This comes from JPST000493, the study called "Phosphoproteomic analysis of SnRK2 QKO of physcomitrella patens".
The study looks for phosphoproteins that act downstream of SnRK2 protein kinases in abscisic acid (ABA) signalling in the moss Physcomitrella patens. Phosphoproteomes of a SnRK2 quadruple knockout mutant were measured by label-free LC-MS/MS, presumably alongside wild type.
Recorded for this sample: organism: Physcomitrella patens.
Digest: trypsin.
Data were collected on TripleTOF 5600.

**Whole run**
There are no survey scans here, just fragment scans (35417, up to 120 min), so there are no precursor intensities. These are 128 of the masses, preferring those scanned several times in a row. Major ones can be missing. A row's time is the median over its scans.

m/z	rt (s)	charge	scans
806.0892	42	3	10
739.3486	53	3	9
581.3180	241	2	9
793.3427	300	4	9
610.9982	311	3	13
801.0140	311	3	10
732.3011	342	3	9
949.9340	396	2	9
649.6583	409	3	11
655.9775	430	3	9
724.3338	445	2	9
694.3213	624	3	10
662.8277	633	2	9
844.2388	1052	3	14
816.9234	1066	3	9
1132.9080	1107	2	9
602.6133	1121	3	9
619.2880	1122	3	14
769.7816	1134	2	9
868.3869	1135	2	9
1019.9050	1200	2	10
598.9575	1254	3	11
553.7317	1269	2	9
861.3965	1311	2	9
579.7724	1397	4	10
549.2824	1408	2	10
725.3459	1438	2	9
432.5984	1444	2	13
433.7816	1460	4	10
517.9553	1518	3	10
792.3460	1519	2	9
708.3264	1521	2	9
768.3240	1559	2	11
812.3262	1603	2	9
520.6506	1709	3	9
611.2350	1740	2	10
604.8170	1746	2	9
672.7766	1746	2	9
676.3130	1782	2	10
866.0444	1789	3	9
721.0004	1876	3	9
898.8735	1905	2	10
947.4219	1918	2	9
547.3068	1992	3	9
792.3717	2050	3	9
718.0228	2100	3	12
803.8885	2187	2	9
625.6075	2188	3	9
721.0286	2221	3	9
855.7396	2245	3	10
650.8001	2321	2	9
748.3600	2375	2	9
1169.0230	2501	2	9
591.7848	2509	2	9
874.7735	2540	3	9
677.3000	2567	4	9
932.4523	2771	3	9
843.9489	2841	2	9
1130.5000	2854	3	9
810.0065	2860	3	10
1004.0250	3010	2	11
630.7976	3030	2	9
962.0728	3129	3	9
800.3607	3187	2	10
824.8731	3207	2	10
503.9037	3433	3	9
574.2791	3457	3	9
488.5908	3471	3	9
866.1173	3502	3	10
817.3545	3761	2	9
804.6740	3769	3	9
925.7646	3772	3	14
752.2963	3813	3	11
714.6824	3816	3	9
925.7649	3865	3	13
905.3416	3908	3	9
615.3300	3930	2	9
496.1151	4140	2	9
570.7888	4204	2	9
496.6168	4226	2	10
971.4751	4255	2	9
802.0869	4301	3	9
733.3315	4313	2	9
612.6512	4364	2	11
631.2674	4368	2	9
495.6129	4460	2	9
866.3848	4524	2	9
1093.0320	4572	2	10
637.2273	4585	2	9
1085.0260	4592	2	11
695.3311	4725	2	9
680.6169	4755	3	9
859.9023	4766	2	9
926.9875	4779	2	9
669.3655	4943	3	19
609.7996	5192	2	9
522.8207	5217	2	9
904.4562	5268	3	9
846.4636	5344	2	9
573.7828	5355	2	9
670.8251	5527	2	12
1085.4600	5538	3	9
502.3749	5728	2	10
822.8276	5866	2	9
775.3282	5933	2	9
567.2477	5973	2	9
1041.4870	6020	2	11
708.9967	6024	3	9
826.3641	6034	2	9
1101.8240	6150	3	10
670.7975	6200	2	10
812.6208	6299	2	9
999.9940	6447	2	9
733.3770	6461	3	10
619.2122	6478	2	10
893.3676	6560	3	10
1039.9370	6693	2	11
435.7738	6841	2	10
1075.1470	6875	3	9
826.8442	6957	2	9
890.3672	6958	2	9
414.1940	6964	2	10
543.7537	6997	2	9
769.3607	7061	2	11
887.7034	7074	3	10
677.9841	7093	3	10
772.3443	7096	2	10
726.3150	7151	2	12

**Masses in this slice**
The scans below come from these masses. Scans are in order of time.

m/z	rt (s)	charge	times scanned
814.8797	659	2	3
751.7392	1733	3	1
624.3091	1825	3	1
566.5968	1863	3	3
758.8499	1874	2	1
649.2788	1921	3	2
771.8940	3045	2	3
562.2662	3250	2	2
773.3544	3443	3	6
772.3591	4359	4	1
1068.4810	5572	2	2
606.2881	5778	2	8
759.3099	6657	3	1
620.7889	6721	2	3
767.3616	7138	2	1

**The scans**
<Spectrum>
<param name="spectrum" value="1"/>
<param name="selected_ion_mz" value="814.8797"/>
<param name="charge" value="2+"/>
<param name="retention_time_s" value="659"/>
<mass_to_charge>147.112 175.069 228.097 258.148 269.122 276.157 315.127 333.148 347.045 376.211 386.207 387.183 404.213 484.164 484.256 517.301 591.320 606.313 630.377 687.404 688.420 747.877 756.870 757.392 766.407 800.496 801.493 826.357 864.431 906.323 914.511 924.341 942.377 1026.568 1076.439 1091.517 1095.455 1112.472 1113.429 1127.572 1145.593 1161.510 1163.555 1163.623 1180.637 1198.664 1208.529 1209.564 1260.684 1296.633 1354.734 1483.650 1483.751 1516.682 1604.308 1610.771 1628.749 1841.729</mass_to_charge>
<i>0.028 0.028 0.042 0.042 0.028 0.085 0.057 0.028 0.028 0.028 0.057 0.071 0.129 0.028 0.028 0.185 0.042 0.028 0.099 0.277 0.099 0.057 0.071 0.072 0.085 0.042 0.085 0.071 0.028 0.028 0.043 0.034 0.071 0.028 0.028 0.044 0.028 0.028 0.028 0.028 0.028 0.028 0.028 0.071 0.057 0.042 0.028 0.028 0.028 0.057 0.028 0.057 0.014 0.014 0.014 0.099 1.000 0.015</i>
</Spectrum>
Ranking:
#1 GTSSSS(ph)QNIGLLQEK - 0.65
#2 GTSSS(ph)SQNIGLLQEK - 0.30
The fragments leave the site open.
Marked peaks (best match): parent at 1628.749 | y6 at 687.404 | y4 at 517.301 | y3 at 404.213 | y5 at 630.377 | y2 at 276.157 | y3-NH3 at 387.183 | b4-H2O at 315.127 | y3-H2O at 386.207 | y11 at 1296.633 | b3-H2O at 228.097 | y2-H2O at 258.148 | y7 at 800.496 | y11-H3PO4 at 1198.664 | b9-H2O at 924.341 | y1 at 147.112 | b11-NH3 at 1095.455 | b11 at 1112.472 | b12-H3PO4 at 1127.572 | b12-NH3 at 1208.529 | y10 at 1209.564

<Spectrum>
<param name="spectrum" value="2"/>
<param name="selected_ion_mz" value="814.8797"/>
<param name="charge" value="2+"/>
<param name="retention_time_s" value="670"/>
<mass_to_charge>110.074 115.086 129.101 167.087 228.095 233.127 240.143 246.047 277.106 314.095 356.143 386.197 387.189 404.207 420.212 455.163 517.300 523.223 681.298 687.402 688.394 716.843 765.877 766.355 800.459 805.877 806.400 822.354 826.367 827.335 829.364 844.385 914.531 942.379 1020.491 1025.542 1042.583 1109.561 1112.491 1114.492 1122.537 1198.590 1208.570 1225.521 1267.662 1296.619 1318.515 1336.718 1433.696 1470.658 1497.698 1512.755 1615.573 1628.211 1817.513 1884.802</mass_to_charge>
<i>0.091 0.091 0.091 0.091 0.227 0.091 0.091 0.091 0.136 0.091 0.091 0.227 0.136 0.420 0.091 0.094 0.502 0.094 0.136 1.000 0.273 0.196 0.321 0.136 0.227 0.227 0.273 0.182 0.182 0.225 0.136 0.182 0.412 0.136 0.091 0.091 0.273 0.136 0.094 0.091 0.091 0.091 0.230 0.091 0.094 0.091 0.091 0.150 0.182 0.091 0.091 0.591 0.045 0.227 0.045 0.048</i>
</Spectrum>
Ranking:
#1 GTSSS(ph)SQNIGLLQEK - 0.65
#2 GTSSSS(ph)QNIGLLQEK - 0.25
#3 GTSS(ph)SSQNIGLLQEK - 0.05
The fragments leave the site open.
Marked peaks (best match): y6 at 687.402 | y4 at 517.300 | y3 at 404.207 | y8 at 914.531 | parent-H3PO4++ at 765.877 | y9 at 1042.583 | b3-H2O at 228.095 | y3-H2O at 386.197 | parent-H2O++ at 805.877 | b9-H3PO4 at 844.385 | y3-NH3 at 387.189 | y1-H2O at 129.101 | y11 at 1296.619 | y13 at 1470.658

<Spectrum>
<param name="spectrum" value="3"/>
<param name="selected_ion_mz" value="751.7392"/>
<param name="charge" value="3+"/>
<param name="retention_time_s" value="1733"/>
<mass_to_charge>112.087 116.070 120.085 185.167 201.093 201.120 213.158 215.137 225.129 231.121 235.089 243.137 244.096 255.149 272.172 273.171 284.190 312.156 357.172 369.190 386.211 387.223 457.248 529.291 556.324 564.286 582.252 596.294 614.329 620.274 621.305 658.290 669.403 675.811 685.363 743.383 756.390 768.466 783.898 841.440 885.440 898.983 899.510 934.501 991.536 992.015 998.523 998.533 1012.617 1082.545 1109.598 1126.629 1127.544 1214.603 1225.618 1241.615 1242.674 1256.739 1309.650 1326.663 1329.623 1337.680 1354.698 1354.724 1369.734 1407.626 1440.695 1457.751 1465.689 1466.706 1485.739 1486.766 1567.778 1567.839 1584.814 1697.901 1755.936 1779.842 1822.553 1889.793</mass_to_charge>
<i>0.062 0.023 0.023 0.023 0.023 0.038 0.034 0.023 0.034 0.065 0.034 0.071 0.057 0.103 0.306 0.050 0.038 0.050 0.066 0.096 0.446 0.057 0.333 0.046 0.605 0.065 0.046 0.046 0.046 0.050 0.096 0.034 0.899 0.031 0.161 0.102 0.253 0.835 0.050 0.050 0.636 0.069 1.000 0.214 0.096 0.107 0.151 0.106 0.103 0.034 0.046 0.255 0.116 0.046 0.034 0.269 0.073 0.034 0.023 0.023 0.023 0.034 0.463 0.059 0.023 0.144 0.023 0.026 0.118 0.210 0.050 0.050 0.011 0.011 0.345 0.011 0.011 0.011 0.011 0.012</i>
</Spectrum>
Ranking:
#1 RAGELSAAELENLMVIVANPR - 0.99
Marked peaks: y8 at 899.510 | y6 at 669.403 | y7 at 768.466 | b9 at 885.440 | y5 at 556.324 | b13 at 1354.698 | y3 at 386.211 | b15 at 1584.814 | y4 at 457.248 | y2 at 272.172 | b12 at 1241.615 | y10 at 1126.629 | b8 at 756.390 | b18++ at 934.501 | b7 at 685.363 | b10 at 998.523 | y2-NH3 at 255.149 | y9 at 1012.617 | b14++ at 743.383 | b12++ at 621.305 | y3-NH3 at 369.190 | b19++ at 991.536 | b17++ at 898.983 | b11++ at 564.286 | immonium R-NH3 at 112.087 | b15-H2O++ at 783.898 | b14 at 1485.739 | y10-NH3 at 1109.598 | b6 at 614.329 | b13-NH3 at 1337.680 | a14 at 1457.751 | b15-NH3 at 1567.778 | b16 at 1697.901

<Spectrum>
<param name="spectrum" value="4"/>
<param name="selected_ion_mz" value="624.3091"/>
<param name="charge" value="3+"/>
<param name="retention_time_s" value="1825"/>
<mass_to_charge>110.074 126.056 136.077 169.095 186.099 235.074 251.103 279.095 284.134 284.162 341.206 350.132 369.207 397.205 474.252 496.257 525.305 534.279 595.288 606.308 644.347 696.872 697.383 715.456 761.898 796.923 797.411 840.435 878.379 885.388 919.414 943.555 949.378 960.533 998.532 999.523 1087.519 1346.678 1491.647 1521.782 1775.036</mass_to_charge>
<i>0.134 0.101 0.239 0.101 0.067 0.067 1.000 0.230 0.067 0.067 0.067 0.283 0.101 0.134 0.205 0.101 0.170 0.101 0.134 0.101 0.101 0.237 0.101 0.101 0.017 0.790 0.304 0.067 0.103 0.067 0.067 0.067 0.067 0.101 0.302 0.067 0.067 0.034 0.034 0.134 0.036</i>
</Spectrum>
Ranking:
#1 DYAEGSLHPADLKPALSS - 0.90
Marked peaks: a2 at 251.103 | b3 at 350.132 | y14++ at 696.872 | b2 at 279.095 | y5 at 474.252 | internal PADL at 397.205 | y15 at 1521.782 | internal PA at 169.095 | internal PALS at 369.207

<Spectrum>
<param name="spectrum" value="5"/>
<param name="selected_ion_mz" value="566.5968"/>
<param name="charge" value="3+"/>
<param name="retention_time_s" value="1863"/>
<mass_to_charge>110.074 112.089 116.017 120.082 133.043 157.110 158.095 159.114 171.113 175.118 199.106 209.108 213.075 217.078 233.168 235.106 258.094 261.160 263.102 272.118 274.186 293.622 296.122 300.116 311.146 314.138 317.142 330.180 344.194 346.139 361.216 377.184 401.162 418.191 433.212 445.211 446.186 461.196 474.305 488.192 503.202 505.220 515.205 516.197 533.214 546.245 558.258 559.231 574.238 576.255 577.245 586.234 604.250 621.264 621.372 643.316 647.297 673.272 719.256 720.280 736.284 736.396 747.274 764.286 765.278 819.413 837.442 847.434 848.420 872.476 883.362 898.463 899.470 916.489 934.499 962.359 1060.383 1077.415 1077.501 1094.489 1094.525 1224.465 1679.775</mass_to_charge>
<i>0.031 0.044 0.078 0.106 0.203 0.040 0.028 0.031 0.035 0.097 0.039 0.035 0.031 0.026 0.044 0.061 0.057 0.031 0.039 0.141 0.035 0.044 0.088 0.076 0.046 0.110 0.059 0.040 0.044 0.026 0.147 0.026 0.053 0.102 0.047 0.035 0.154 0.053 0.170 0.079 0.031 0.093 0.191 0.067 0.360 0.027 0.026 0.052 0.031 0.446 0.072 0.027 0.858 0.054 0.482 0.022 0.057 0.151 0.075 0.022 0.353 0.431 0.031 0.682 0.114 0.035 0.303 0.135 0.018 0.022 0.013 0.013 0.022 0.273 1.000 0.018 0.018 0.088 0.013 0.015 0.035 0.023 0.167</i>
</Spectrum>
Ranking:
#1 RC(cam)ESAC(cam)PTDFLSVR - 0.99
Marked peaks: y8 at 934.499 | b5 at 604.250 | b6 at 764.286 | y5 at 621.372 | a5 at 576.255 | y6 at 736.396 | b4 at 533.214 | a6 at 736.284 | y7 at 837.442 | y8-H2O at 916.489 | immonium C(cam) at 133.043 | b4-H2O at 515.205 | y4 at 474.305 | b3 at 446.186 | y3 at 361.216 | immonium F at 120.082 | a3 at 418.191 | y1 at 175.118 | a4 at 505.220 | b9 at 1077.415 | b2-NH3 at 300.116 | b4-NH3 at 516.197 | internal DF-CO at 235.106 | b2 at 317.142 | b5-H2O++ at 293.622 | y3-NH3 at 344.194 | y1-H2O at 157.110 | internal PT at 199.106 | internal DF at 263.102 | y9 at 1094.525 | internal PT-CO at 171.113 | y2 at 274.186 | internal FL at 261.160 | y1-NH3 at 158.095 | b5-H2O at 586.234 | b10 at 1224.465 | b9-NH3 at 1060.383 | y9-NH3 at 1077.501

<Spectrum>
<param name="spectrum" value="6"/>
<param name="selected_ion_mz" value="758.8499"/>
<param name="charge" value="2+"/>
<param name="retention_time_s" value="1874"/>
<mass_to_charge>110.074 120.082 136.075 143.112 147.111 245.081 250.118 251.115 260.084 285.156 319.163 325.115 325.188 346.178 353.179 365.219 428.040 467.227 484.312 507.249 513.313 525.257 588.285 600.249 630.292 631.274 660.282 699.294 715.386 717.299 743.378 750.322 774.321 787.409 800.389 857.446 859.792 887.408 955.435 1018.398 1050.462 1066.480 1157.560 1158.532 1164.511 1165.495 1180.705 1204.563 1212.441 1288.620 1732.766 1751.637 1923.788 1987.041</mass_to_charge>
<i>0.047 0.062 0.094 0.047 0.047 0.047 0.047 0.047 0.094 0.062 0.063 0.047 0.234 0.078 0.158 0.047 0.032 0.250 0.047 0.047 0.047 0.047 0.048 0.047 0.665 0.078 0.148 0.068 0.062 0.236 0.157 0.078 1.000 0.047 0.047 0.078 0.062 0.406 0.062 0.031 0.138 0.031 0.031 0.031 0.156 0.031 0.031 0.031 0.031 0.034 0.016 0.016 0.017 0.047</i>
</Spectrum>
Ranking:
#1 (pyro)-QAGINYIGGPEDGDK - 0.50
#2 (pyro)-QAGINYLGGPEDGDK - 0.50
The I/L forms fit the peaks equally well.
Marked peaks (best match): y8 at 774.321 | b6 at 630.292 | y9 at 887.408 | b5 at 467.227 | y7 at 717.299 | a4 at 325.188 | b4 at 353.179 | b7 at 743.378 | y11 at 1164.511 | y6 at 660.282 | y10 at 1050.462 | immonium Y at 136.075 | parent-NH3++ at 750.322 | y7-H2O at 699.294 | y3 at 319.163 | internal GIN at 285.156 | y1 at 147.111 | b8 at 800.389 | b11-NH3 at 1066.480

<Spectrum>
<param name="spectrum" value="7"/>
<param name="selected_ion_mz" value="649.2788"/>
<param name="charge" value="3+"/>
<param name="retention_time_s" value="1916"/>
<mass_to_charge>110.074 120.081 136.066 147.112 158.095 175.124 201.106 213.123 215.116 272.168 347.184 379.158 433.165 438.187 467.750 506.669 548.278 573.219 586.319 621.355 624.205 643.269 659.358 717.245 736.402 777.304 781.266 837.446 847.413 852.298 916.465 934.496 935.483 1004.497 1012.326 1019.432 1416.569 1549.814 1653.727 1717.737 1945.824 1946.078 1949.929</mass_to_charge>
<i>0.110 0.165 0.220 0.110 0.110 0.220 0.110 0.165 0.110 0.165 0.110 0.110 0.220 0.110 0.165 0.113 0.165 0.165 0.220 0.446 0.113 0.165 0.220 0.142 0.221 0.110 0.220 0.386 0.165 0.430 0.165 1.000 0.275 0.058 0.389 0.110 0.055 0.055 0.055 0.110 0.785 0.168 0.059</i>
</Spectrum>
Ranking:
#1 RC(gsh)ESAC(cam)PTDFLSVR - 0.35
Marked peaks: y8 at 934.496 | parent at 1945.824 | b5 at 852.298 | b6 at 1012.326 | y7 at 837.446 | y6 at 736.402 | b4 at 781.266 | immonium F at 120.081 | y8++ at 467.750 | parent-H2O+++ at 643.269 | b6++ at 506.669 | y1-NH3 at 158.095

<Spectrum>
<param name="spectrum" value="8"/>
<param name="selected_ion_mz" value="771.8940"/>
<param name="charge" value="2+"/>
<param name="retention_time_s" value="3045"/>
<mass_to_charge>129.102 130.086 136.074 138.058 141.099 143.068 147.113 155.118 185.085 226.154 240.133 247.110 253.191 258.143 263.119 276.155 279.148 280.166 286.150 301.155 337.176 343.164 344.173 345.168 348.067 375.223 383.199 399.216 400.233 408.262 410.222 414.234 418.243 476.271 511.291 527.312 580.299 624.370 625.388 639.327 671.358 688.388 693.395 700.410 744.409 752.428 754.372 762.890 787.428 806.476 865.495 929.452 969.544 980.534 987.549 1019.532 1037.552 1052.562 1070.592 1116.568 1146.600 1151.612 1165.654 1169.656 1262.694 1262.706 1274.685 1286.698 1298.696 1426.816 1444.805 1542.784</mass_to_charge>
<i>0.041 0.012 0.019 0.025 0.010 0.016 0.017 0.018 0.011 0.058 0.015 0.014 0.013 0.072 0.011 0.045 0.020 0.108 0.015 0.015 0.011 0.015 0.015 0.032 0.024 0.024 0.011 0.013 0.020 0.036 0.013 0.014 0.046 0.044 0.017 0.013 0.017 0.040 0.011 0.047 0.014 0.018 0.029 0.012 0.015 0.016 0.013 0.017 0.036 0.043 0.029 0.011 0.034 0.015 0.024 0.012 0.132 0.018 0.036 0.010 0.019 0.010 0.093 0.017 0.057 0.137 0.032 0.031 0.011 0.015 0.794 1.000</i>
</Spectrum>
Ranking:
#1 S(ph)LPKGDLLYTVEK - 0.99
Marked peaks: parent at 1542.784 | y9 at 1037.552 | b3-H3PO4 at 280.166 | y10 at 1165.654 | y2-H2O at 258.143 | y11 at 1262.694 | y5 at 639.327 | y2 at 276.155 | y4 at 476.271 | b8-H3PO4 at 806.476 | y1-H2O at 129.102 | internal PKGDLL at 624.370 | b4-H3PO4 at 408.262 | b10-H3PO4 at 1070.592 | b9-H3PO4 at 969.544 | y7 at 865.495 | b7-H3PO4 at 693.395 | y3 at 375.223 | immonium Y at 136.074 | y12++ at 688.388 | b6-H3PO4 at 580.299 | y1 at 147.113 | b11-H3PO4 at 1169.656 | parent-H2O++ at 762.890 | y6 at 752.428 | y8 at 980.534 | internal KGDL at 414.234 | y1-NH3 at 130.086 | y9-H2O at 1019.532 | b12-H3PO4 at 1298.696

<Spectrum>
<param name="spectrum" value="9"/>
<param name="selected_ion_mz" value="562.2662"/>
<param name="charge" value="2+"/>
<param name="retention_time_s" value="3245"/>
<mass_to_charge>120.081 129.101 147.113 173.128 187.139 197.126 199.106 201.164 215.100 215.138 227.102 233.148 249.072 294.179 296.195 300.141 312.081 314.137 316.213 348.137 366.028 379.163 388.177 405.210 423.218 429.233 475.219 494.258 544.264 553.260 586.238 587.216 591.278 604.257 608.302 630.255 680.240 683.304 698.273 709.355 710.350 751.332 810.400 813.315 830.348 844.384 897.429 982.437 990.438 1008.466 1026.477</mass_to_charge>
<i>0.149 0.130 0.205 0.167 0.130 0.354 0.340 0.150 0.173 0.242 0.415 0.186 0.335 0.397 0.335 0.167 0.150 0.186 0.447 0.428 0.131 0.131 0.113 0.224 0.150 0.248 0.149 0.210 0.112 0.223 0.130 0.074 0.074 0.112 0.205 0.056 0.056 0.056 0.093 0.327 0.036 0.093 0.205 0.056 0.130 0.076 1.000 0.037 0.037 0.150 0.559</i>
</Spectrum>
Ranking:
#1 PESTTNAEFK - 0.99
Marked peaks: y8 at 897.429 | y9 at 1026.477 | b2 at 227.102 | y2 at 294.179 | a2 at 199.106 | y6 at 709.355 | y3-H2O at 405.210 | parent-H2O++ at 553.260 | y4 at 494.258 | y1 at 147.113 | y5 at 608.302 | y7 at 810.400 | b3 at 314.137 | y3 at 423.218 | y9-H2O at 1008.466 | immonium F at 120.081 | y1-H2O at 129.101 | b8 at 830.348 | y5-NH3 at 591.278 | b7-H2O at 683.304 | b8-NH3 at 813.315

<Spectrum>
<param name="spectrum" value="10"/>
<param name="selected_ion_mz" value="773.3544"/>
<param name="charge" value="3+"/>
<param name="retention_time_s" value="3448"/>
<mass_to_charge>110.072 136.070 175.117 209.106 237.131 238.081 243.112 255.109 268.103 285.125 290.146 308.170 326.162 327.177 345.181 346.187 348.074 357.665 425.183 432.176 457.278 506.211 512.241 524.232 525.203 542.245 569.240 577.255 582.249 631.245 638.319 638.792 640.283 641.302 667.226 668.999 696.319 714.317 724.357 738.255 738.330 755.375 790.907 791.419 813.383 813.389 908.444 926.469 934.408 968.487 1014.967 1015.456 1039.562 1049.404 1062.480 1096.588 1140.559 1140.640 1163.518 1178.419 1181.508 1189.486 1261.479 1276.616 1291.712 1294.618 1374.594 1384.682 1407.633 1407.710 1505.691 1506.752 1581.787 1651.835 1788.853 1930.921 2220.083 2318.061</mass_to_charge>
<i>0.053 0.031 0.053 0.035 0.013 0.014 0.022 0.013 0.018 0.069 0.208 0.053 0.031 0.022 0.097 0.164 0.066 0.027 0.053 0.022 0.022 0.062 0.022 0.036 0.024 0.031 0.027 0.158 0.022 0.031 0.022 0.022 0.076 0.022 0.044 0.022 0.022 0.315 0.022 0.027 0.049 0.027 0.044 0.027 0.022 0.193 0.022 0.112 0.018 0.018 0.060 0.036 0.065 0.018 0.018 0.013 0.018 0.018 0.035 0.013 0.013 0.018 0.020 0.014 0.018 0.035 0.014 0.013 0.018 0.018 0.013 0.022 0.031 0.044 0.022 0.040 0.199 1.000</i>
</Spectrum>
Ranking:
#1 S(ph)QSFHAPVDETLIVHATDDR - 0.70
#2 SQS(ph)FHAPVDETLIVHATDDR - 0.30
The fragments leave the site open.
Marked peaks (best match): parent at 2318.061 | y6 at 714.317 | y2 at 290.146 | y5 at 577.255 | y8 at 926.469 | b6-H3PO4 at 640.283 | b3-H3PO4 at 285.125 | y9 at 1039.562 | y4 at 506.211 | b18++ at 1014.967 | y1 at 175.117 | immonium H at 110.072 | internal VHA at 308.170 | b5 at 667.226 | y14++ at 790.907 | y15 at 1651.835 | b18-H3PO4 at 1930.921 | b12-H3PO4 at 1294.618 | internal PVDET at 542.245 | b11-H2O++ at 631.245 | b5-H3PO4 at 569.240 | y6++ at 357.665 | b6 at 738.255 | b9++ at 525.203 | b14-H3PO4 at 1506.752 | y6-H2O at 696.319 | y7 at 813.383 | y8-H2O at 908.444 | y16 at 1788.853 | b11-H2O at 1261.479 | b9 at 1049.404 | b13-H3PO4 at 1407.710 | y17++ at 968.487 | b12-H2O at 1374.594 | b11-H3PO4 at 1181.508 | y12 at 1384.682 | b13 at 1505.691

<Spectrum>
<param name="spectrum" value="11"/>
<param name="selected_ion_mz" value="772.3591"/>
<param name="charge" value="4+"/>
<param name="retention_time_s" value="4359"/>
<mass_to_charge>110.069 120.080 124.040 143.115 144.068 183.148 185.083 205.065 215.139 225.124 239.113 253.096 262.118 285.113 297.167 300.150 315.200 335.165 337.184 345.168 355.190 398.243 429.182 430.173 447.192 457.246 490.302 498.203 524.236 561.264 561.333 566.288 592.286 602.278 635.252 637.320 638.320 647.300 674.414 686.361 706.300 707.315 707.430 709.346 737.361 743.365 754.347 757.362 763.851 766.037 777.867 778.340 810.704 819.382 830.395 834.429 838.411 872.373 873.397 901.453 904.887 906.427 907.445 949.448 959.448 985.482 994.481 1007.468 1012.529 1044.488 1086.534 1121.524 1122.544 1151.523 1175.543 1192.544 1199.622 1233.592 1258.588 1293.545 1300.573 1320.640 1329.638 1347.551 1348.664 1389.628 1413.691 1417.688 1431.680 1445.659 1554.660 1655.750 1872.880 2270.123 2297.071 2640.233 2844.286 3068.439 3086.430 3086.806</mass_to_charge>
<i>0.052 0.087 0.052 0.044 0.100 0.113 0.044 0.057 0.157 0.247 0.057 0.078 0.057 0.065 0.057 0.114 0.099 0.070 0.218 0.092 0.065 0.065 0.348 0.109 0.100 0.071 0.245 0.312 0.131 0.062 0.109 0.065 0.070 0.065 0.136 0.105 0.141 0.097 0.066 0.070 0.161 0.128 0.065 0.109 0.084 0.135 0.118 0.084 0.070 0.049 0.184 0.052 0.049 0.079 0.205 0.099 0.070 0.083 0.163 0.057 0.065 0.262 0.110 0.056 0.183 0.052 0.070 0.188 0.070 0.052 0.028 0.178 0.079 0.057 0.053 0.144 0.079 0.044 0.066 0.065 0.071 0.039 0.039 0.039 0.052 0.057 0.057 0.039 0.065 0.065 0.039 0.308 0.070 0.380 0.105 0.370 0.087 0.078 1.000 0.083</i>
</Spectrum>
Ranking:
#1 ELGM(ox)PIVM(ox)HDYLTGGFTANTSLAHYC(cam)R - 0.99
Marked peaks: parent at 3086.430 | y23 at 2640.233 | b4-H2O at 429.182 | y15 at 1655.750 | y7 at 906.427 | b2-H2O at 225.124 | y8 at 1007.468 | y14++ at 777.867 | y9 at 1121.524 | y5 at 706.300 | a2 at 215.139 | y10 at 1192.544 | b3 at 300.150 | b4 at 447.192 | y11++ at 647.300 | immonium F at 120.080 | y25 at 2844.286 | y6 at 819.382 | b11-H2O at 1300.573 | internal M(ox)PIV at 457.246 | b12 at 1431.680 | y9++ at 561.264 | internal GGF at 262.118 | y10-NH3 at 1175.543 | immonium H at 110.069 | y21+++ at 810.704 | y23++ at 1320.640

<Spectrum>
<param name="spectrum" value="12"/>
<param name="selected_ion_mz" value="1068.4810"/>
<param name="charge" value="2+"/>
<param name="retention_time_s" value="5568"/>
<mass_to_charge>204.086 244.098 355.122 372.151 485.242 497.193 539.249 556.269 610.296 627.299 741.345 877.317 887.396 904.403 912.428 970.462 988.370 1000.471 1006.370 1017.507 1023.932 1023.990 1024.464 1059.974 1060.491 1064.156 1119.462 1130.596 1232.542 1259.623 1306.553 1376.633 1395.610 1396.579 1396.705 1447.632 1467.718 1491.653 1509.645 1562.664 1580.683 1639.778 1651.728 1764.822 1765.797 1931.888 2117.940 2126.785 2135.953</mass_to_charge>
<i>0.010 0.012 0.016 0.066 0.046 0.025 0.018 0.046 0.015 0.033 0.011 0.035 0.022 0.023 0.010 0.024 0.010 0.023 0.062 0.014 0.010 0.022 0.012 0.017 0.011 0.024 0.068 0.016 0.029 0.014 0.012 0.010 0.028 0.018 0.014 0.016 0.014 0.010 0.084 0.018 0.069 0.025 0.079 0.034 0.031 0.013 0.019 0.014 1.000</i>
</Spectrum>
Ranking:
#1 NEQLAANYLLEHAGDYEDA - 0.99
Marked peaks: parent at 2135.953 | y13 at 1509.645 | y15 at 1651.728 | y14 at 1580.683 | y10 at 1119.462 | b3 at 372.151 | y9 at 1006.370 | b5 at 556.269 | b4 at 485.242 | y8 at 877.317 | y16 at 1764.822 | b6 at 627.299 | y11 at 1232.542 | y12 at 1395.610 | b15 at 1639.778 | y4 at 497.193 | b8 at 904.403 | b9-NH3 at 1000.471 | b8-NH3 at 887.396 | b5-NH3 at 539.249 | y14-H2O at 1562.664 | parent-NH3++ at 1059.974 | b10 at 1130.596 | b3-NH3 at 355.122 | b9 at 1017.507 | b12 at 1396.705 | b13 at 1467.718 | b11 at 1259.623 | b17 at 1931.888 | b7 at 741.345 | y9-H2O at 988.370 | y13-H2O at 1491.653

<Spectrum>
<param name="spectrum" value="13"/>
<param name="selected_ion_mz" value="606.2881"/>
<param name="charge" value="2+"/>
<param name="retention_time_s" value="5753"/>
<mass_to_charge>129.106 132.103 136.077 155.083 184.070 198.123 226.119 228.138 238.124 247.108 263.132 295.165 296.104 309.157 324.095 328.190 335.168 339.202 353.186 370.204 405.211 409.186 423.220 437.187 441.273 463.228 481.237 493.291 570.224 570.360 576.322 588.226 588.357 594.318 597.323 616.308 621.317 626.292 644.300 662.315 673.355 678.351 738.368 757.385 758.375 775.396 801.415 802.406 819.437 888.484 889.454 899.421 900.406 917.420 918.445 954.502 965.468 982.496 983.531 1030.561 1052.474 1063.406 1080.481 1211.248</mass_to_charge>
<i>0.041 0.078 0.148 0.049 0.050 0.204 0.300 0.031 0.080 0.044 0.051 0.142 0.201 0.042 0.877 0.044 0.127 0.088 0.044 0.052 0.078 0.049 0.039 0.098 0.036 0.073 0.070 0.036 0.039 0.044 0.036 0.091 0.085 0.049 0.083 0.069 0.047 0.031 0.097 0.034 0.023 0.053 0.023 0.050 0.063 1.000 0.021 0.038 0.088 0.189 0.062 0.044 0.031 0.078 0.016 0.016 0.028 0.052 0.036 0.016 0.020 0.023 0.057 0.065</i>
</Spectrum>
Ranking:
#1 S(ph)GVLPGPTQYI - 0.99
Marked peaks: y7 at 775.396 | b3 at 324.095 | b3-H3PO4 at 226.119 | a3 at 296.104 | y8 at 888.484 | immonium Y at 136.077 | y2 at 295.165 | b4 at 437.187 | internal PGPTQY at 644.300 | b9-H3PO4 at 819.437 | b4-H3PO4 at 339.202 | y3-H2O at 405.211 | y1 at 132.103 | b9 at 917.420 | y7-NH3 at 758.375 | b10 at 1080.481 | y6 at 678.351 | b10-H3PO4 at 982.496 | y7-H2O at 757.385 | internal PG at 155.083 | a4 at 409.186 | y5 at 621.317 | y3 at 423.220

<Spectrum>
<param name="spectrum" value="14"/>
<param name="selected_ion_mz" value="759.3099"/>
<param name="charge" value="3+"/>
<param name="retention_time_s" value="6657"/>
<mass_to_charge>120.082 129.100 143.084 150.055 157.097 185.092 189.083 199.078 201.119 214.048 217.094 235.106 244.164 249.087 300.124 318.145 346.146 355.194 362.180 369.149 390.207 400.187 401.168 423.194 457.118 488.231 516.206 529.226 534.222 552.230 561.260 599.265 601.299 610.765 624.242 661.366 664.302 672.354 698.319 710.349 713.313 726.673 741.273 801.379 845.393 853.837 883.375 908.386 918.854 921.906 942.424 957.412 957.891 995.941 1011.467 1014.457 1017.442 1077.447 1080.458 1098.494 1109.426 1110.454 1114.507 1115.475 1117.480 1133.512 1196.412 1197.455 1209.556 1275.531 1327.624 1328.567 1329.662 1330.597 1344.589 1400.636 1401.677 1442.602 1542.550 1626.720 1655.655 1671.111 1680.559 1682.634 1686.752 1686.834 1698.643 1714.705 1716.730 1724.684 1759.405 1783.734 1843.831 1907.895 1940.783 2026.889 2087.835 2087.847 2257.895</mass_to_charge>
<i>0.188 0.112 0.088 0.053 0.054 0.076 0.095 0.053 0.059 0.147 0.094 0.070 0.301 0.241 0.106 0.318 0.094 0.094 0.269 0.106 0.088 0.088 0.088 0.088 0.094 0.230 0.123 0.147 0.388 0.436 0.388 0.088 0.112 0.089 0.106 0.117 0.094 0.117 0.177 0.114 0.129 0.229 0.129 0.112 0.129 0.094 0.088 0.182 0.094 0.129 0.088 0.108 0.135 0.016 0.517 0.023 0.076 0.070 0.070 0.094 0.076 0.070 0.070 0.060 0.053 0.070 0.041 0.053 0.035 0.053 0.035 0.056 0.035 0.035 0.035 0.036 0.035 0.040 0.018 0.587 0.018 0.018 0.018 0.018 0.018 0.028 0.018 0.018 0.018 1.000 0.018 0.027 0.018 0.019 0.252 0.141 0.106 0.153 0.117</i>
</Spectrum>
Ranking:
#1 STFSEPSDTQSPS(ph)FHGNAGDK - 0.90
#2 STFSEPSDTQS(ph)PSFHGNAGDK - 0.05
The fragments leave the site open.
Marked peaks (best match): y16 at 1724.684 | y16-H3PO4 at 1626.720 | y10-H3PO4 at 1011.467 | b5 at 552.230 | b5-H2O at 534.222 | y6 at 561.260 | b3-H2O at 318.145 | y18 at 1940.783 | immonium F at 120.082 | y7 at 698.319 | internal PSDTQ at 529.226 | y8 at 845.393 | y18-H3PO4++ at 921.906 | y19 at 2087.835 | y13-H3PO4++ at 664.302 | y16-H2O++ at 853.837 | y17-NH3++ at 918.854 | y11-H3PO4 at 1098.494 | internal SEPS at 401.168 | b4 at 423.194 | internal PS at 185.092 | y10 at 1109.426 | internal FS at 235.106 | b10 at 1080.458 | internal PS-CO at 157.097 | y14-H3PO4 at 1442.602 | y13-H3PO4 at 1327.624 | b15-NH3 at 1698.643

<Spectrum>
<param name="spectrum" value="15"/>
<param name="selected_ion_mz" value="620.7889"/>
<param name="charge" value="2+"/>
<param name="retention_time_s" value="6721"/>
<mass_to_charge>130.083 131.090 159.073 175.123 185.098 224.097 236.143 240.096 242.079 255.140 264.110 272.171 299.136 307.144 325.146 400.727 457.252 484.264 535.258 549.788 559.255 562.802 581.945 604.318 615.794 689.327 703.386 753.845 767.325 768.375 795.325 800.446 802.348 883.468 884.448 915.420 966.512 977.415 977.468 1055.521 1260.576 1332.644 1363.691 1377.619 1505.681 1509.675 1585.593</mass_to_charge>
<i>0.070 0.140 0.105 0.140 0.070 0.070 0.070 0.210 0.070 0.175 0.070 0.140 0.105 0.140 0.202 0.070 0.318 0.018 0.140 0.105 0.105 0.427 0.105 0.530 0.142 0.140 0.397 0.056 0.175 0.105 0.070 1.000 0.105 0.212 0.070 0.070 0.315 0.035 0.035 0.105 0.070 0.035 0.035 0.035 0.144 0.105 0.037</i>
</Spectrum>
Ranking:
#1 TGTT(ph)PVFGQPR - 0.90
#2 TGT(ph)TPVFGQPR - 0.05
The fragments leave the site open.
Marked peaks (best match): y7 at 800.446 | y5 at 604.318 | y6 at 703.386 | y4 at 457.252 | y8-H3PO4 at 883.468 | y2 at 272.171 | y7++ at 400.727

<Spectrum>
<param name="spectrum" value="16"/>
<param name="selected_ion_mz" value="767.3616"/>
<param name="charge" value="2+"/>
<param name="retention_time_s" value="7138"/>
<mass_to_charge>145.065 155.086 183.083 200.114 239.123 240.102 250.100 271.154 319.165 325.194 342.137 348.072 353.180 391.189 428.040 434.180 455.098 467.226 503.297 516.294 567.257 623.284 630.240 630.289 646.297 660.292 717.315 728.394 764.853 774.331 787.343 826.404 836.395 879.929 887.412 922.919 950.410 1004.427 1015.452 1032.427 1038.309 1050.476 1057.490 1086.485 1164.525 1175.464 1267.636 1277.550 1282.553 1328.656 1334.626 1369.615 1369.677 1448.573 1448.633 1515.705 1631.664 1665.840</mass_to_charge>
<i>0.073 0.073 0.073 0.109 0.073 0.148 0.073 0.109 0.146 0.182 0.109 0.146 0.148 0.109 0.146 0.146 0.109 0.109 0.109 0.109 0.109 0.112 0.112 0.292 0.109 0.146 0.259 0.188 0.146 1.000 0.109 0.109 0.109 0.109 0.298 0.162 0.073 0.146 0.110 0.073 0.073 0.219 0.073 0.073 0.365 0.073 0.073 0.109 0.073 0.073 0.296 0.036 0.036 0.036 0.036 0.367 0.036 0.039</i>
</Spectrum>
Ranking:
#1 QAGINYIGGPEDGDK - 0.50
#2 QAGINYLGGPEDGDK - 0.50
The I/L forms fit the peaks equally well.
Marked peaks (best match): y8 at 774.331 | y11 at 1164.525 | y9 at 887.412 | y13 at 1334.626 | b6-NH3 at 630.289 | y7 at 717.315 | y10 at 1050.476 | b3-NH3 at 240.102 | b4-NH3 at 353.180 | y3 at 319.165 | y4 at 434.180 | y6 at 660.292 | b5-NH3 at 467.226 | b14-H2O at 1369.615

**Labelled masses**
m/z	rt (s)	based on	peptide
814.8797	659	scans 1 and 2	GTSSS(ph)SQNIGLLQEK (site uncertain)
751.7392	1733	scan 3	RAGELSAAELENLMVIVANPR
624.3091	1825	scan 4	DYAEGSLHPADLKPALSS
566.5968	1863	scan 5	RC(cam)ESAC(cam)PTDFLSVR
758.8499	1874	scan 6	(pyro)-QAGINYIGGPEDGDK (I or L uncertain)
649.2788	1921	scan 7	RC(gsh)ESAC(cam)PTDFLSVR (only a guess)
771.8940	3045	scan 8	S(ph)LPKGDLLYTVEK
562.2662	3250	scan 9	PESTTNAEFK
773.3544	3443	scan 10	S(ph)QSFHAPVDETLIVHATDDR (site uncertain)
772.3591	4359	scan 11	ELGM(ox)PIVM(ox)HDYLTGGFTANTSLAHYC(cam)R
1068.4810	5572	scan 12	NEQLAANYLLEHAGDYEDA
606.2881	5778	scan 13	S(ph)GVLPGPTQYI
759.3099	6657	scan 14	STFSEPSDTQSPS(ph)FHGNAGDK (site uncertain)
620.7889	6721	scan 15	TGTT(ph)PVFGQPR (site uncertain)
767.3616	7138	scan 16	QAGINYIGGPEDGDK (I or L uncertain)